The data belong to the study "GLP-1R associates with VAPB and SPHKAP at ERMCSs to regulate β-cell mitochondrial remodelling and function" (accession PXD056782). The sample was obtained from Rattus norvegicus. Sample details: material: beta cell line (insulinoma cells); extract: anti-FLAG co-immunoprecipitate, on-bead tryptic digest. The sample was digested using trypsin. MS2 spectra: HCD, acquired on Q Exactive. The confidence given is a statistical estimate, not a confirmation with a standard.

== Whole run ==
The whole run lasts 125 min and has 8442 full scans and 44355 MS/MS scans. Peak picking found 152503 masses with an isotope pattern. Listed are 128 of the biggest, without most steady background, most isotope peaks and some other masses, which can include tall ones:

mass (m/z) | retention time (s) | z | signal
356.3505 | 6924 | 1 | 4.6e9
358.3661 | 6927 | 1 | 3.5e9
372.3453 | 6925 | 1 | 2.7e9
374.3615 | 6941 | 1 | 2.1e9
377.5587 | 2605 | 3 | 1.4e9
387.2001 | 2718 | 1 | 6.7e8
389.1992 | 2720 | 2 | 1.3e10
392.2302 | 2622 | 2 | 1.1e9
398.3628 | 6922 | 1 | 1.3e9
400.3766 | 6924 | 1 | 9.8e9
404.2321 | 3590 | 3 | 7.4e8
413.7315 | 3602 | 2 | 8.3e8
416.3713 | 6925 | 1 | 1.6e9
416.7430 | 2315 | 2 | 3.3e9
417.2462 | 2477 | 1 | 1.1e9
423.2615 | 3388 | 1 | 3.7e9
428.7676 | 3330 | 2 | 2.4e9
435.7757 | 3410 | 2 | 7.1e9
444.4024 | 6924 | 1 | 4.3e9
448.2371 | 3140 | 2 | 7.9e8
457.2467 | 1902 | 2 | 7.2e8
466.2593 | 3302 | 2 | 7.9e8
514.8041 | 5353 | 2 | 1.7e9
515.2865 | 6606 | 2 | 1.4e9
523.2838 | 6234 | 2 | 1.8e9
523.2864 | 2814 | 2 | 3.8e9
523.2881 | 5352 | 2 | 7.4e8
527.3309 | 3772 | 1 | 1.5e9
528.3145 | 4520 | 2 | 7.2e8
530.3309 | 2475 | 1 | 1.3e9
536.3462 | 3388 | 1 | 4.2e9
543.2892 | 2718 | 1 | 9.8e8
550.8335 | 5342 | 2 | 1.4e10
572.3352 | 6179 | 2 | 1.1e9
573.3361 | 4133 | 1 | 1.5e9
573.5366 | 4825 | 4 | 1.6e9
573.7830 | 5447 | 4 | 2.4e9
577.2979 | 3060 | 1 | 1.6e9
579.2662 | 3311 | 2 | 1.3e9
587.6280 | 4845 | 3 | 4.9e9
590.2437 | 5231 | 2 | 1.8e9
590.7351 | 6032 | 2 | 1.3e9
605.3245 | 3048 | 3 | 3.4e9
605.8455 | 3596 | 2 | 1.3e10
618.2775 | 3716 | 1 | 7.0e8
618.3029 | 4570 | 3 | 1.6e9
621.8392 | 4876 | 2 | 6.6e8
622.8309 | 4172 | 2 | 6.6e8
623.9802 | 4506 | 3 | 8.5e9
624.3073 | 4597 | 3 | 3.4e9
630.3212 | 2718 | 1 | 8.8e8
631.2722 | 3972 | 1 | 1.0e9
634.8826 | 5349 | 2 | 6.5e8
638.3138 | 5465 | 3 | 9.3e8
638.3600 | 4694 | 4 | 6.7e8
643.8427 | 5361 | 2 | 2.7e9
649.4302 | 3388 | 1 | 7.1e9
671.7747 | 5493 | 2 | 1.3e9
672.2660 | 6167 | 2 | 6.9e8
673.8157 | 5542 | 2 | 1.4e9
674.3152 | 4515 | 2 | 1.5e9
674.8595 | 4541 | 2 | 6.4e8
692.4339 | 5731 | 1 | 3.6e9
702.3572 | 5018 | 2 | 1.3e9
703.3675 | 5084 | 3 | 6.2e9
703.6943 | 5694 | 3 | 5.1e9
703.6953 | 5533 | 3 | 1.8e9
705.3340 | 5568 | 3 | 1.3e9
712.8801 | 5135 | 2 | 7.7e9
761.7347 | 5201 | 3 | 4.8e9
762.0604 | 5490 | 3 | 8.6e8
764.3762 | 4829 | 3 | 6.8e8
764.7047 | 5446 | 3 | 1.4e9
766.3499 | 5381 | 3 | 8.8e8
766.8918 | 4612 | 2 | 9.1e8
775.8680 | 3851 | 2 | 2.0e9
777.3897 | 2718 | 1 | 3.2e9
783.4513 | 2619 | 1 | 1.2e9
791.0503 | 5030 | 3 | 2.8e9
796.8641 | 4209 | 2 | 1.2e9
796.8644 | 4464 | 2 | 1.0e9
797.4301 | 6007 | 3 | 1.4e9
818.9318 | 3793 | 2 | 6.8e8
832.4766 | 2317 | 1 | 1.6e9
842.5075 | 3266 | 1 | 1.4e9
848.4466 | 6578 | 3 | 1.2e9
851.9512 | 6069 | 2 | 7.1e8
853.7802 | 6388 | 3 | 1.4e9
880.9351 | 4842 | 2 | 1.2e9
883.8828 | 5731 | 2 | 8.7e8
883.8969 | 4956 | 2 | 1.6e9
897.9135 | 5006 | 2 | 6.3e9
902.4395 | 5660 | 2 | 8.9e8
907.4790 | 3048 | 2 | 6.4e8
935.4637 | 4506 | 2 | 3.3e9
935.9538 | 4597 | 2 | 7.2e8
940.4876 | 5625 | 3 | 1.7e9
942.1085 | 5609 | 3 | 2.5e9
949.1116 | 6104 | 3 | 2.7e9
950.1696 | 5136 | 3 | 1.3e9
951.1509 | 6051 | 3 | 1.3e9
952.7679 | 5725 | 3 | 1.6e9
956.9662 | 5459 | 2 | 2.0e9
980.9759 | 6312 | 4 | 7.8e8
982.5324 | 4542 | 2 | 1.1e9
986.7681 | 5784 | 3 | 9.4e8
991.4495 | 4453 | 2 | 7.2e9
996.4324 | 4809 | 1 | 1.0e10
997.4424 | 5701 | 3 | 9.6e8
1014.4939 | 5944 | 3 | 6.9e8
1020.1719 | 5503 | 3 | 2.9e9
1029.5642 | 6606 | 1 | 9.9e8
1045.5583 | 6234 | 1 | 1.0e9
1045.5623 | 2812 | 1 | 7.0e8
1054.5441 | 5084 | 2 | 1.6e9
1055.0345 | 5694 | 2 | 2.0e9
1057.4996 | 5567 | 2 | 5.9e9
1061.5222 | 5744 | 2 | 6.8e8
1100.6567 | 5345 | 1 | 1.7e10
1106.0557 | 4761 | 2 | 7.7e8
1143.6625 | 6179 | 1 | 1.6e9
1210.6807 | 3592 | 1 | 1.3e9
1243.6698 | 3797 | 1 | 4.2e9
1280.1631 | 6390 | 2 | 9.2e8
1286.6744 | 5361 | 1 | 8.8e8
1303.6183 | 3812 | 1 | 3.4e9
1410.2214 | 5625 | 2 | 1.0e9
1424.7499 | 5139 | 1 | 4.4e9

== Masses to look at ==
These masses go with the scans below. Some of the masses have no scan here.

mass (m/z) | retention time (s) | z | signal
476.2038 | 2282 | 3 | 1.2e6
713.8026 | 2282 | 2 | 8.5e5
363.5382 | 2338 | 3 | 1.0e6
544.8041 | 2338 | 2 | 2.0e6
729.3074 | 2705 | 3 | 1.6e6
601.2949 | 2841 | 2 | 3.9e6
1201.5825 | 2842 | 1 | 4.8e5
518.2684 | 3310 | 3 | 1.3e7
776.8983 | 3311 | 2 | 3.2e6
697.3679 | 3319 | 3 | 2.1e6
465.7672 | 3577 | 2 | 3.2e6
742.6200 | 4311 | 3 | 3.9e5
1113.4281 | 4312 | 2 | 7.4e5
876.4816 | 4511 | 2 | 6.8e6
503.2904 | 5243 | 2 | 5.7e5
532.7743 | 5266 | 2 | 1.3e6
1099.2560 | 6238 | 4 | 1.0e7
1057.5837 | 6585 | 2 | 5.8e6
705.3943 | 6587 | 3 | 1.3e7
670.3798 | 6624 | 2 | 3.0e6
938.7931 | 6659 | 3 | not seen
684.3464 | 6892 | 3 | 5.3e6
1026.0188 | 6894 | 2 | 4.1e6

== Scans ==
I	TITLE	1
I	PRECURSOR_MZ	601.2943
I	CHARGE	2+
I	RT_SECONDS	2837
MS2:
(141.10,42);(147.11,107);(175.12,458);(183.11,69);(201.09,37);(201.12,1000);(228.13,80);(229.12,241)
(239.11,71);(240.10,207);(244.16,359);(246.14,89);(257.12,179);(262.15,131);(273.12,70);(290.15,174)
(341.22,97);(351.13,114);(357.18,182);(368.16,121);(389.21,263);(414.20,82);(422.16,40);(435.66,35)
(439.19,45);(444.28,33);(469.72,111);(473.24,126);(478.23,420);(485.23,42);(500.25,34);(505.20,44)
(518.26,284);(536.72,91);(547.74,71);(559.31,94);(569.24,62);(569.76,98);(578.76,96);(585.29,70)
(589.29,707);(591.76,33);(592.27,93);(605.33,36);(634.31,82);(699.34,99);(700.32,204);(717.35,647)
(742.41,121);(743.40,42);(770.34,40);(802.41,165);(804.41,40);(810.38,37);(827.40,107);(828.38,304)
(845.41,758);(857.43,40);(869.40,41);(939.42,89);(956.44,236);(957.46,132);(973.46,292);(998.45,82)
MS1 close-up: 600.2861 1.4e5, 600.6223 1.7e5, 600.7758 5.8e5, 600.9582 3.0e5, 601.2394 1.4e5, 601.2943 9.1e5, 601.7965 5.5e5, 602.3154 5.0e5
Annotated peaks: y1 (175.12); y2 (290.15); y3 (389.21); y4 (518.26); y5 (589.29); y6 (717.35); y7 (845.41); y8 (973.46); b2 (229.12); b3 (357.18); b4 (485.23); y2-17 (273.12); y4-18 (500.25); y6-18 (699.34); y6-17 (700.32); y7-18 (827.40); y7-17 (828.38); y7-18(2+) (414.20); y8-17 (956.44); y8-18(2+) (478.23); a2 (201.12); int AE (201.09); int QQ (257.12)
Likeliest peptide: DLQQQAEVDR, probability 99%

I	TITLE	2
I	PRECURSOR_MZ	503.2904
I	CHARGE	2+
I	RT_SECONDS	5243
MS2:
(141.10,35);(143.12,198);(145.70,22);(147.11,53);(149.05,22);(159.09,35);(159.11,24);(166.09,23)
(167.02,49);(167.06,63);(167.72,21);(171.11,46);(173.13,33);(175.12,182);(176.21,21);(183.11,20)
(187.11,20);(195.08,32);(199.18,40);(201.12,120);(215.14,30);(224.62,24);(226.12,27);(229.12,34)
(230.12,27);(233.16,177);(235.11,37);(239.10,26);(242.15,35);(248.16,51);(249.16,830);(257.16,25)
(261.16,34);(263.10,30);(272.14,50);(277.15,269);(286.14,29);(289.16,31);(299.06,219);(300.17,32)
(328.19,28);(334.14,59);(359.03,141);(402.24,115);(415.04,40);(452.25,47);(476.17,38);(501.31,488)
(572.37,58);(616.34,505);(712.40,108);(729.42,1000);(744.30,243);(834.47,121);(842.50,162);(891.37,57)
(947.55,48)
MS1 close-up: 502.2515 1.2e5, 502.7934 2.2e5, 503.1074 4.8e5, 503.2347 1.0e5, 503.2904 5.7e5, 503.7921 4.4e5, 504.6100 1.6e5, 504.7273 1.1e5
Annotated peaks: y1 (175.12); y2 (289.16); y3 (402.24); y4 (501.31); y5 (616.34); y6 (729.42); y7 (842.50); b2 (277.15); y2-17 (272.14); y6-17 (712.40); a2 (249.16); int LD-28 (201.12); int LD (229.12); int LDV (328.19)
Likeliest peptide: YLLDVLNR, probability 99%

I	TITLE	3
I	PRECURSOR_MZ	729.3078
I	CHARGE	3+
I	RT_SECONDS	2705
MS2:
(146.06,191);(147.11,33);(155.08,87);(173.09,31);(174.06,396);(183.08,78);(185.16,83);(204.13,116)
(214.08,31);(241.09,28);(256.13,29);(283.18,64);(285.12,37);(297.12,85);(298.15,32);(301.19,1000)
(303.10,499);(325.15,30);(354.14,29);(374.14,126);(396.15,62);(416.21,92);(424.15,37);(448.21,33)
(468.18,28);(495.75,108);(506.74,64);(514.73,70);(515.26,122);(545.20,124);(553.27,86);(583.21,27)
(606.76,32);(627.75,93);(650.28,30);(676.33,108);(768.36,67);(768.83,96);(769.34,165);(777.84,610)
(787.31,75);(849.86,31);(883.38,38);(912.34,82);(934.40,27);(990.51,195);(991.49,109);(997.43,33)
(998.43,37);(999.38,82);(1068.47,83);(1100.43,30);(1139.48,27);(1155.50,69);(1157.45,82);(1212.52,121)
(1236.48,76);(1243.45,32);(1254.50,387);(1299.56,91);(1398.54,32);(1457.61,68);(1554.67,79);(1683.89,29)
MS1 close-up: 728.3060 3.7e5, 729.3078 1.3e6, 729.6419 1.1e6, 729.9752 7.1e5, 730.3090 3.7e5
Annotated peaks: y1 (147.11); y2 (204.13); y3 (301.19); y4 (416.21); y5 (553.27); y7 (768.36); y8 (883.38); y9 (997.43); y10 (1068.47); y11 (1155.50); y12 (1212.52); y12(2+) (606.76); y13 (1299.56); y13(2+) (650.28); y15 (1457.61); y16 (1554.67); y16(2+) (777.84); y18(2+) (849.86); b1 (174.06); b2 (303.10); b3 (374.14); b5 (545.20); y3-18 (283.18); y16-18(2+) (768.83); y21-17(2+) (998.43); b12-18 (1100.43); a1 (146.06); int PG (155.08); int PGT (256.13); int DSQH (468.18); y16-18(2+) isotope (769.34)
Likeliest peptide: [Acetyl]-MEANGSPGTSGSANDSQHDPGK, probability 99%

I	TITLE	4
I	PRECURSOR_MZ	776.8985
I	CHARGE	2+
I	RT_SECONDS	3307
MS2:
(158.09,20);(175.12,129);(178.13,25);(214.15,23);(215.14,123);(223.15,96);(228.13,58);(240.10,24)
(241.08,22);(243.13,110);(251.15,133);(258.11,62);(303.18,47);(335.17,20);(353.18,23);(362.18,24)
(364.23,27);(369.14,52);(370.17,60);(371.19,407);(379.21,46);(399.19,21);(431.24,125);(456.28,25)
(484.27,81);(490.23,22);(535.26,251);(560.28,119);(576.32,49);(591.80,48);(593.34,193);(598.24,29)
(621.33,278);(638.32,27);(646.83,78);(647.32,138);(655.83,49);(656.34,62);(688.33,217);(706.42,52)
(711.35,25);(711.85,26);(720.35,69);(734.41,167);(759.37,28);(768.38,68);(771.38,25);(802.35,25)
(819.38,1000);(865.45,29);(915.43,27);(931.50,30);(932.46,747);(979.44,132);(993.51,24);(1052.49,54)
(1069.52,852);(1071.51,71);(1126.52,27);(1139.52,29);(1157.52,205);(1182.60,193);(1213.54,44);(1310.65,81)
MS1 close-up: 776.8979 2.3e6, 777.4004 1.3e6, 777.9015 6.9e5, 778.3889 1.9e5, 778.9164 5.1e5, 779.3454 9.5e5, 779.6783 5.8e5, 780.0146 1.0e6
Annotated peaks: y1 (175.12); y2 (303.18); y3 (431.24); y4 (560.28); y5 (688.33); y6 (819.38); y7 (932.46); y8 (1069.52); y8(2+) (535.26); y9 (1182.60); y9(2+) (591.80); y10(2+) (655.83); y11(2+) (720.35); b2 (243.13); b3 (371.19); b4 (484.27); b5 (621.33); b6 (734.41); b7 (865.45); b8 (993.51); y1-17 (158.09); y6-17 (802.35); y7-17 (915.43); y8-17 (1052.49); y10-18(2+) (646.83); y10-17(2+) (647.32); y11-18(2+) (711.35); b3-18 (353.18); a2 (215.14); a4 (456.28); a5 (593.34); a6 (706.42); prec-17(2+) (768.38); int LH-28 (223.15); int EQ-18 (240.10); int LH (251.15); int EQ (258.11); int LHI (364.23); int QLH (379.21); y10(2+) isotope (656.34); y11-18(2+) isotope (711.85)
Likeliest peptide: LEQLHIMQEQQR, probability 99%

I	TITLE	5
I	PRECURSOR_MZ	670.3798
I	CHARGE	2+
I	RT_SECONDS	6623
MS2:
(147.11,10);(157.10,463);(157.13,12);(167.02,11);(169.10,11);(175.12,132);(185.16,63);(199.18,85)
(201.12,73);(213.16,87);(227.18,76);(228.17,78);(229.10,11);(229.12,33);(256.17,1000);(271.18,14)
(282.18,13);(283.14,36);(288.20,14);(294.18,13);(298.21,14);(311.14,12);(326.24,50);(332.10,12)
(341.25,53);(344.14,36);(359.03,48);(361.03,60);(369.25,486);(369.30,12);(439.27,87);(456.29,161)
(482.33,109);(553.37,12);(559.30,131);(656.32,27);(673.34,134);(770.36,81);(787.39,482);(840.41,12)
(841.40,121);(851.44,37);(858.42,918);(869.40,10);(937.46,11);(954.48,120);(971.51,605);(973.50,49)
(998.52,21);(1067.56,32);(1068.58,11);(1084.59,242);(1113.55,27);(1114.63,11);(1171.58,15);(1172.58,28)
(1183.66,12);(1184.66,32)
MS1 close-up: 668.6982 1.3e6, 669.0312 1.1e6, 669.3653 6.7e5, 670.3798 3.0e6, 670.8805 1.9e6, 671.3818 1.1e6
Annotated peaks: y1 (175.12); y2 (288.20); y4 (456.29); y5 (559.30); y6 (673.34); y7 (787.39); y8 (858.42); y9 (971.51); y10 (1084.59); y11 (1183.66); b1 (157.10); b2 (256.17); b3 (369.25); b4 (482.33); b5 (553.37); y2-17 (271.18); y4-17 (439.27); y6-17 (656.32); y7-17 (770.36); y8-17 (841.40); y9-17 (954.48); y10-17 (1067.56); a2 (228.17); a3 (341.25); int PA (169.10); int VI-28 (185.16); int IL-28 (199.18); int VI (213.16); int IL (227.18); int PAL (282.18); int ILA (298.21); int VIL (326.24); int NNC (332.10)
Likeliest peptide: [Carbamyl]-LVILANNCPALR, probability 90%

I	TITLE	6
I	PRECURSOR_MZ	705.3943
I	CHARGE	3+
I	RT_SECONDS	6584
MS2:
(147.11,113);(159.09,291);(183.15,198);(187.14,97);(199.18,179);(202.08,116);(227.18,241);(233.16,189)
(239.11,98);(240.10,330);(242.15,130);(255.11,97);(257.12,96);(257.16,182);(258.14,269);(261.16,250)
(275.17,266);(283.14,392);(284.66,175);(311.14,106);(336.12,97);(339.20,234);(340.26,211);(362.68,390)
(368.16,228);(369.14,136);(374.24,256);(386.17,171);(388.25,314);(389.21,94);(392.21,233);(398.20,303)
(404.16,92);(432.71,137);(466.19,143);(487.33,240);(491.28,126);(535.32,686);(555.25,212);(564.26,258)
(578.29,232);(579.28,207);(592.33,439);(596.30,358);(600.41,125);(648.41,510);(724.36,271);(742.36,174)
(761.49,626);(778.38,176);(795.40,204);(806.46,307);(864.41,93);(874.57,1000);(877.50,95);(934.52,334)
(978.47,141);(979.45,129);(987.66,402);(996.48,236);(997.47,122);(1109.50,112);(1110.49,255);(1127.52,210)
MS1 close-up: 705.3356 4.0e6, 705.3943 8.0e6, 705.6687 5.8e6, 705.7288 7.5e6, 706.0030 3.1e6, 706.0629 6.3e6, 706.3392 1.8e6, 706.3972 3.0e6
Annotated peaks: y1 (147.11); y2 (275.17); y3 (388.25); y4 (535.32); y5 (648.41); y6 (761.49); y7 (874.57); y8 (987.66); b2 (257.12); b3 (386.17); b5 (596.30); b6 (724.36); b7 (795.40); b9 (996.48); b10 (1127.52); y2-18 (257.16); y2-17 (258.14); b2-18 (239.11); b2-17 (240.10); b3-18 (368.16); b3-17 (369.14); b4-17 (466.19); b5-18 (578.29); b5-17 (579.28); b7-17 (778.38); b8-18 (864.41); b9-18 (978.47); b9-17 (979.45); b10-18 (1109.50); b10-17 (1110.49); int IL-28 (199.18); int SN (202.08); int IL (227.18); int IF-28 (233.16); int IQ (242.15); int IF (261.16); int PIQ (339.20); int ILL (340.26); int LIF (374.24); int FLQ (389.21); int ASNM (404.16); int LLIF (487.33)
Likeliest peptide: QQEPIQASNMILLIFLQK, probability 99%

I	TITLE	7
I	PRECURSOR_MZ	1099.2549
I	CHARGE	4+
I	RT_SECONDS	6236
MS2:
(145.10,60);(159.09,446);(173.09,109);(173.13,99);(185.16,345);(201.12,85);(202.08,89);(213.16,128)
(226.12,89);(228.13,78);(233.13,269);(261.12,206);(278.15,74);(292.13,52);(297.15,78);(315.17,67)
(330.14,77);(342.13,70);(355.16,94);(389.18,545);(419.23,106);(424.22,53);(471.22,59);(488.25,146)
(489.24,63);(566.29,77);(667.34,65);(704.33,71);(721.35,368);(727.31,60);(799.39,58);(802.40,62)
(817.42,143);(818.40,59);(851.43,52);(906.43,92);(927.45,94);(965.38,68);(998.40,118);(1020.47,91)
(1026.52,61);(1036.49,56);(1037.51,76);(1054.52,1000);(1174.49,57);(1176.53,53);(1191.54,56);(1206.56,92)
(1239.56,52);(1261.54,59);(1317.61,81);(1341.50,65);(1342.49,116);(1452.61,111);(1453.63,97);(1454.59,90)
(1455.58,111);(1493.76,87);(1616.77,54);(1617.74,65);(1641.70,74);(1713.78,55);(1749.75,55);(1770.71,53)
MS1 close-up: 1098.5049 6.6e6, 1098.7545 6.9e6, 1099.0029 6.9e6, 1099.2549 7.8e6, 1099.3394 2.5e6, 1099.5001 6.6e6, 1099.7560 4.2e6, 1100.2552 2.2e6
Annotated peaks: y3 (424.22); y6 (721.35); y8 (906.43); y9 (1020.47); y10 (1206.56); b10(2+) (566.29); y6-17 (704.33); b12-18 (1317.61); b18-18(2+) (1036.49); immonium W (159.09)
Likeliest peptide: EQ[Deamidated]MAKDKVSLTCMITDFFPEDITVEWQWNGQPAENYK as its M+1 isotope, probability 55%; another sequence or form, probability 45%

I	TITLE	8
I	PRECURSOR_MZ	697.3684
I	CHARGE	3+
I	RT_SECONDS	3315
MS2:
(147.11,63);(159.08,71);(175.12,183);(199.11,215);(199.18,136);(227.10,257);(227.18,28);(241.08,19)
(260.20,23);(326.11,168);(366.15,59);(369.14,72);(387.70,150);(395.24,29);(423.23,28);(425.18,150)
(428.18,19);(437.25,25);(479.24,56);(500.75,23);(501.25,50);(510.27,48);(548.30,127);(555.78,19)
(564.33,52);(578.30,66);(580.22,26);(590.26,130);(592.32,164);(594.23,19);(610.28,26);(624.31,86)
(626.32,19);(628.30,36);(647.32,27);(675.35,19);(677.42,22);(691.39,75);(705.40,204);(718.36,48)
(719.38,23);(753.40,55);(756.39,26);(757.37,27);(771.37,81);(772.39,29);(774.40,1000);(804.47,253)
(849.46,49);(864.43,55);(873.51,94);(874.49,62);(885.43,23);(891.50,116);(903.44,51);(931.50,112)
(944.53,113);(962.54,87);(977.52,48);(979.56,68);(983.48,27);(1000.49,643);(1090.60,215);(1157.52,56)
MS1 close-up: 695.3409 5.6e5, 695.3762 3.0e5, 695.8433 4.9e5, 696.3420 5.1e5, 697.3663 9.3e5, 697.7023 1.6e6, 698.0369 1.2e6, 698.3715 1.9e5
Annotated peaks: y1 (147.11); y2 (260.20); y5 (548.30); y7 (774.40); y7(2+) (387.70); y8 (903.44); y9 (1000.49); y9(2+) (500.75); b2 (227.18); b5 (592.32); b6 (705.40); b7 (804.47); b8 (891.50); b9 (962.54); b10 (1090.60); y7-18 (756.39); y7-17 (757.37); y8-18 (885.43); y10-18(2+) (555.78); b4-18 (437.25); b9-18 (944.53); a2 (199.18); a5 (564.33); int SA (159.08); int PE-28 (199.11); int PE (227.10); int NNH (366.15); int PESN (428.18); int INNH (479.24); int PESNSL (628.30)
Likeliest peptide: IINNHLVSAQPEPESNSLK, probability 99%

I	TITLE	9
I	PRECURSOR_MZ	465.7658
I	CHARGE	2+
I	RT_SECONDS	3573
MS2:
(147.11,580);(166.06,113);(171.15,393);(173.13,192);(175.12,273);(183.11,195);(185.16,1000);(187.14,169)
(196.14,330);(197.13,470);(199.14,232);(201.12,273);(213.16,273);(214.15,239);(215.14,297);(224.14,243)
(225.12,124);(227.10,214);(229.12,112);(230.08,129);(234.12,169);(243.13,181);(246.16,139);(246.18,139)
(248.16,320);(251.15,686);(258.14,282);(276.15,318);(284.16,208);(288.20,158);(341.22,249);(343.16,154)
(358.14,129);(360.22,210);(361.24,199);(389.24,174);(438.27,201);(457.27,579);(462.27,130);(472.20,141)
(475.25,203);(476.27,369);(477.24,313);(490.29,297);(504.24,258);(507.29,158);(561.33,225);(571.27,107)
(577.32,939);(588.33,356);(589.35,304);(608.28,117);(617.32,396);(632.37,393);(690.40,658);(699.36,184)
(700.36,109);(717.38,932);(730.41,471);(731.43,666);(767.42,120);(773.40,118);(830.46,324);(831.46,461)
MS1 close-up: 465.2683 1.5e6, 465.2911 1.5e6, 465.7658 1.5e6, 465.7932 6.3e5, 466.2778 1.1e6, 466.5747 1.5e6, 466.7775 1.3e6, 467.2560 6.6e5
Annotated peaks: y1 (175.12); y2 (246.16); y4 (504.24); y5 (617.32); y6 (730.41); y7 (831.46); b2 (201.12); b2-18 (183.11); a2 (173.13)
Likeliest peptide: VTLLEEAR, probability 90%

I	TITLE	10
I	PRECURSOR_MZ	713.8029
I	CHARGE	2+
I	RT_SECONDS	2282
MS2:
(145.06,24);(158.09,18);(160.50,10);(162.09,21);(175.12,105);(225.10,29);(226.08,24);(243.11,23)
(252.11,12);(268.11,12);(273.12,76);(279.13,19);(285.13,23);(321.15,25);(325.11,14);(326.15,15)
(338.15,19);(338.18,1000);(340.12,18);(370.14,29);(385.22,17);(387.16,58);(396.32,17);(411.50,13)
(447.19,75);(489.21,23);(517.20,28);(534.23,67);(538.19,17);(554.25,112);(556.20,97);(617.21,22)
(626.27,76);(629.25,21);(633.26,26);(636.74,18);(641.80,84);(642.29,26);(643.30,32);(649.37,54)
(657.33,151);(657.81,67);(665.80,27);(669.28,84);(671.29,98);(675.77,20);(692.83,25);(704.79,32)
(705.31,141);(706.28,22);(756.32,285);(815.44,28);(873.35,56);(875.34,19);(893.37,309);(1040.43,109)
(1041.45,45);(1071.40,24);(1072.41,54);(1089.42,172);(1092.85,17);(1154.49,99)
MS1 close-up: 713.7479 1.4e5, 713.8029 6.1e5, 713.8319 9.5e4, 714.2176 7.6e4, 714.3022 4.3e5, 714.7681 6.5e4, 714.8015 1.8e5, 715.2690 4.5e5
Annotated peaks: y1 (175.12); y2 (338.18); y4 (554.25); y5 (669.28); y6 (756.32); y7 (893.37); y7(2+) (447.19); y9 (1154.49); b2 (145.06); b3 (273.12); b4 (387.16); b5 (534.23); b6 (671.29); b8 (873.35); b10 (1089.42); y1-17 (158.09); y2-17 (321.15); y10-17(2+) (633.26); b4-17 (370.14); b5-17 (517.20); b10-18 (1071.40); b10-17 (1072.41); prec-18(2+) (704.79); int HS (225.10); int QN (243.11); int FH (285.13)
Likeliest peptide: SGQNFHSDTDYR, probability 99%

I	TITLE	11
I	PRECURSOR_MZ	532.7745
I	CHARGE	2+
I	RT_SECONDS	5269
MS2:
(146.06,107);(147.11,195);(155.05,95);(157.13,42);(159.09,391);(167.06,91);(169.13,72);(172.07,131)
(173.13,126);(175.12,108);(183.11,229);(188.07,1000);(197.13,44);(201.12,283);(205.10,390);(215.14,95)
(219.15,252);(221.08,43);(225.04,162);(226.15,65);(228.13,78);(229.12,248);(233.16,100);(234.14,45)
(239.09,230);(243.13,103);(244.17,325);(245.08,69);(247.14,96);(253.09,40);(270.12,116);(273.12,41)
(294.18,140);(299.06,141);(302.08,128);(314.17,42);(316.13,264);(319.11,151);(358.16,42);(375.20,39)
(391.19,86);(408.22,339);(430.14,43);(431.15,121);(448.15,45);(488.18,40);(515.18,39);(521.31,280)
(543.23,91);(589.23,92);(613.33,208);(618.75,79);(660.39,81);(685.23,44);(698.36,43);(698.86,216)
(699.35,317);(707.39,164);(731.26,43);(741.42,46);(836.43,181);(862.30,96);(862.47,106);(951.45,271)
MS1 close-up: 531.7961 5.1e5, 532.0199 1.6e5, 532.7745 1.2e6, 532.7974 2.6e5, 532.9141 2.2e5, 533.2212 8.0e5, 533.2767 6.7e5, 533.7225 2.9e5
Annotated peaks: y1 (147.11); y2 (294.18); y3 (408.22); y4 (521.31); y5 (707.39); y6 (836.43); y7 (951.45); b2 (229.12); b3 (358.16); y3-17 (391.19); a2 (201.12); int LNF (375.20); int DEW (431.15); immonium W (159.09)
Likeliest peptide: LDEWLNFK, probability 99%

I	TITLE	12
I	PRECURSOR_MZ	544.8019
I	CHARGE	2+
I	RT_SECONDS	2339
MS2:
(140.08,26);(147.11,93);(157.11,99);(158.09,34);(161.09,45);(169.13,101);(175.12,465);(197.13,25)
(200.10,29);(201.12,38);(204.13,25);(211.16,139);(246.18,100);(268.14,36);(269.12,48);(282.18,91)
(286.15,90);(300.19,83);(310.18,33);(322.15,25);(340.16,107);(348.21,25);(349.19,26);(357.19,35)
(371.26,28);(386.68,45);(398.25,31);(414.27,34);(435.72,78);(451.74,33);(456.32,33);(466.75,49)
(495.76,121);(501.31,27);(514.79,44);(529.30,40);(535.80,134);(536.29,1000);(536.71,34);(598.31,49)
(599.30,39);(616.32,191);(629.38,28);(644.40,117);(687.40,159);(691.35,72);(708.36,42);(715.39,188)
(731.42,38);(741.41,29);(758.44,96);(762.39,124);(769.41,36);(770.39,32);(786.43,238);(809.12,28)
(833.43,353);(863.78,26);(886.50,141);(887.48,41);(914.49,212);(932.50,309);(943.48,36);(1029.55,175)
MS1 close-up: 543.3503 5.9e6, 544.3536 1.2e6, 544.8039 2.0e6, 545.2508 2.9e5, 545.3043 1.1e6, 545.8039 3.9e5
Annotated peaks: y1 (175.12); y6 (691.35); y7 (762.39); y8 (833.43); y9 (932.50); y9(2+) (466.75); b4 (398.25); b5 (529.30); b6 (616.32); b7 (715.39); b8 (786.43); b9 (914.49); y1-18 (157.11); y1-17 (158.09); y2-17 (286.15); y3-17 (357.19); b6-18 (598.31); b6-17 (599.30); b7-18(2+) (349.19); b8-17 (769.41); a7 (687.40); a8 (758.44); a9 (886.50); prec-18(2+) (535.80); prec-17(2+) (536.29); int AQ (200.10)
Likeliest peptide: RVAAMSVAQR, probability 99%

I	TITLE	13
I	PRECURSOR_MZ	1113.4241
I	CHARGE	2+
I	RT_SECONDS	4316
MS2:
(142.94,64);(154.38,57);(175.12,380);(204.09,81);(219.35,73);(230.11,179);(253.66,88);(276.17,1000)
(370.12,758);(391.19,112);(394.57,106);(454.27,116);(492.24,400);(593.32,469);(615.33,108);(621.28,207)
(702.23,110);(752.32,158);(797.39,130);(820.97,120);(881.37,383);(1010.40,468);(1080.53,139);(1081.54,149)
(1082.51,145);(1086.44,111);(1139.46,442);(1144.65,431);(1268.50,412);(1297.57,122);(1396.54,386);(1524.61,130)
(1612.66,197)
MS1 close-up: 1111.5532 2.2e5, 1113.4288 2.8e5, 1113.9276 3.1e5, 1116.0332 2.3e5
Annotated peaks: y1 (175.12); y2 (276.17); y3 (391.19); y4 (492.24); y5 (621.28); y6 (752.32); y7 (881.37); y8 (1010.40); y9 (1139.46); y10 (1268.50); y11 (1396.54); y12 (1524.61); b3 (370.12); b6 (702.23)
Likeliest peptide: [Gln->pyro-Glu]-QEEMNSQQEEEEMETDTR, probability 99%

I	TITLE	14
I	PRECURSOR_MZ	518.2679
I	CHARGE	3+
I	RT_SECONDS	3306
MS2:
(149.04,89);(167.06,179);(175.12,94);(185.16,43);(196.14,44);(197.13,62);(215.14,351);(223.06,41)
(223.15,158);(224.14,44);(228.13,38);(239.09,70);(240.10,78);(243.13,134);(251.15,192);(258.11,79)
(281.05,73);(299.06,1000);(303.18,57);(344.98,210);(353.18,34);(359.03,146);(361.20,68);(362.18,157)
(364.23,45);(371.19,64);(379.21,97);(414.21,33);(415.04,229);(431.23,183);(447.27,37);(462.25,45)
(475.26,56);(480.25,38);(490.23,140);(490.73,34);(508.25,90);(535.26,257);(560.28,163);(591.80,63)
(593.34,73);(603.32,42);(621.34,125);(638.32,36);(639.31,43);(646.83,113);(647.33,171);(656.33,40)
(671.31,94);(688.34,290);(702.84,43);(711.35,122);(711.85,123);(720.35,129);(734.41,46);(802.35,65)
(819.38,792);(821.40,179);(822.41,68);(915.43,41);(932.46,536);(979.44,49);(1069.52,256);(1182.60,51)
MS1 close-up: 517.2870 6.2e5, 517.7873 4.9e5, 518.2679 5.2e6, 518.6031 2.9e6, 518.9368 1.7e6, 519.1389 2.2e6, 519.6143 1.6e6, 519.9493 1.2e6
Same neutral mass as scan 4, at another charge and at about the same time. Recurring here: that scan's y5, y6, y7, y8, y8(2+), y9, y9(2+) and y11(2+).
Annotated peaks: y1 (175.12); y2 (303.18); y3 (431.23); y4 (560.28); y5 (688.34); y6 (819.38); y7 (932.46); y8 (1069.52); y8(2+) (535.26); y9 (1182.60); y9(2+) (591.80); y11(2+) (720.35); b2 (243.13); b3 (371.19); b5 (621.34); b6 (734.41); y3-17 (414.21); y5-17 (671.31); y6-17 (802.35); y7-17 (915.43); y10-18(2+) (646.83); y11-18(2+) (711.35); y11-17(2+) (711.85); b3-18 (353.18); b5-18 (603.32); a2 (215.14); a5 (593.34); int LH-28 (223.15); int EQ-18 (240.10); int LH (251.15); int EQ (258.11); int LHI (364.23); int QLH (379.21); int EQLH (508.25); y10-18(2+) isotope (647.33)
Likeliest peptide: LEQLHIMQEQQR, probability 99%

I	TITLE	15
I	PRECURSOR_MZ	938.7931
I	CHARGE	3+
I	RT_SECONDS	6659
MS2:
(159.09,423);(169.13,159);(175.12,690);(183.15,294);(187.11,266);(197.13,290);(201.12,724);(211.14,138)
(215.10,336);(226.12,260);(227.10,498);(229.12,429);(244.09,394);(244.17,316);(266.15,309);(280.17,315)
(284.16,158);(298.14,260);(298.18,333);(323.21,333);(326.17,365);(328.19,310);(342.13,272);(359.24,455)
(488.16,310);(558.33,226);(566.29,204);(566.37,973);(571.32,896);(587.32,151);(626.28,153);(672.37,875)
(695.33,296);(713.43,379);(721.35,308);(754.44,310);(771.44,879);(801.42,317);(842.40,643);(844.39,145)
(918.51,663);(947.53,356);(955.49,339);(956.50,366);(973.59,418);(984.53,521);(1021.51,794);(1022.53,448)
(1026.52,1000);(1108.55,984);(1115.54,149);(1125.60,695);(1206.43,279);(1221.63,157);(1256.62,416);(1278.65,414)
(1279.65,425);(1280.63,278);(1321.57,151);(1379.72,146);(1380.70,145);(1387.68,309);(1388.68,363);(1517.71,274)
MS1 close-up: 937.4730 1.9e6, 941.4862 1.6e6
Annotated peaks: y1 (175.12); y3 (359.24); y5 (571.32); y6 (672.37); y7 (771.44); y8 (918.51); y9 (1021.51); y10 (1108.55); y11 (1221.63); y12 (1278.65); b2 (229.12); b13 (1321.57); b3-18 (298.14); b15-18 (1517.71); a2 (201.12); int VTP-18 (280.17); int VTP (298.18); int PDL (326.17); y12 isotope (1279.65)
Likeliest peptide: DLSSPSQYDTGVALTGLSCFVTPDLAR as its M+1 isotope, probability 98%

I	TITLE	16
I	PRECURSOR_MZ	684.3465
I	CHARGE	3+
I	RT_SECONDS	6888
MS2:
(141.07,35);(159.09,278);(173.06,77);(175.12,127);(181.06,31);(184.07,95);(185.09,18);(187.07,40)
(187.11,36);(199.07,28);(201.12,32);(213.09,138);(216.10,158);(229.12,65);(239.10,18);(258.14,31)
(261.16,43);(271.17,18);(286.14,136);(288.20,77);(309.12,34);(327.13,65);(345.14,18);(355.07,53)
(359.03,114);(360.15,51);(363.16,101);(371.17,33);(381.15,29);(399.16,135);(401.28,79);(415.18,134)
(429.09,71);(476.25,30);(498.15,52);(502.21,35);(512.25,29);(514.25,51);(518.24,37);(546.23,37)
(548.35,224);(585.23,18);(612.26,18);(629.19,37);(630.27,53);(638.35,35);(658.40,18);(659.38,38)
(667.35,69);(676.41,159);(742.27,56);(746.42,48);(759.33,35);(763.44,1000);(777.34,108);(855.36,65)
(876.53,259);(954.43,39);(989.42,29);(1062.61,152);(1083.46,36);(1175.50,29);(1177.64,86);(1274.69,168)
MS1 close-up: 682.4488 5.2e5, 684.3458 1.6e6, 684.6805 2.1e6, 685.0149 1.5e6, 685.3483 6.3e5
Annotated peaks: y1 (175.12); y2 (288.20); y3 (401.28); y4 (548.35); y5 (676.41); y6 (763.44); y7 (876.53); y8 (1062.61); y9 (1177.64); y10 (1274.69); b2 (187.07); b3 (286.14); b4 (415.18); b5 (502.21); b6 (630.27); b7 (777.34); b9 (989.42); b10 (1175.50); y2-17 (271.17); y5-17 (659.38); y6-17 (746.42); b6-18 (612.26); b7-18 (759.33); a3 (258.14); int PD-28 (185.09); int IS (201.12); int PD (213.09); int SQ (216.10); int VE (229.12); int ESQ-18 (327.13); int ESQ (345.14); int FPD (360.15); int SQF (363.16); int PDW (399.16); int ISQF (476.25); int PDWI (512.25); int FPDW (546.23); immonium W (159.09)
Likeliest peptide: ADVESQFPDWISQFLLR, probability 99%

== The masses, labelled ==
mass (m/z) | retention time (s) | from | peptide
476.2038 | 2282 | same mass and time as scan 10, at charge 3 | SGQNFHSDTDYR
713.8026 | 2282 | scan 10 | SGQNFHSDTDYR
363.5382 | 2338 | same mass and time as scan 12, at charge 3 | RVAAMSVAQR
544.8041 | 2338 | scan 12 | RVAAMSVAQR
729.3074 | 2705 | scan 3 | [Acetyl]-MEANGSPGTSGSANDSQHDPGK
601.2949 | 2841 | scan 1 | DLQQQAEVDR
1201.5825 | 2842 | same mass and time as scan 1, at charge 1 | DLQQQAEVDR
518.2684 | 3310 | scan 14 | LEQLHIMQEQQR
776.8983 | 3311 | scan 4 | LEQLHIMQEQQR
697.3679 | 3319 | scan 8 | IINNHLVSAQPEPESNSLK
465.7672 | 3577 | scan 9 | VTLLEEAR
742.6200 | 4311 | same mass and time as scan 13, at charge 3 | [Gln->pyro-Glu]-QEEMNSQQEEEEMETDTR
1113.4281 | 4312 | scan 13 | [Gln->pyro-Glu]-QEEMNSQQEEEEMETDTR
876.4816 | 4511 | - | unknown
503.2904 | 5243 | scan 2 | YLLDVLNR
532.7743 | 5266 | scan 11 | LDEWLNFK
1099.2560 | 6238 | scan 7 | EQ[Deamidated]MAKDKVSLTCMITDFFPEDITVEWQWNGQPAENYK as its M+1 isotope (uncertain)
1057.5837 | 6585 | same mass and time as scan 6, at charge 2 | QQEPIQASNMILLIFLQK
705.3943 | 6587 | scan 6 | QQEPIQASNMILLIFLQK
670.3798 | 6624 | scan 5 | [Carbamyl]-LVILANNCPALR
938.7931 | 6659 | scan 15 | DLSSPSQYDTGVALTGLSCFVTPDLAR as its M+1 isotope
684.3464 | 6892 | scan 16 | ADVESQFPDWISQFLLR
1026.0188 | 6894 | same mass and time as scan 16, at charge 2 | ADVESQFPDWISQFLLR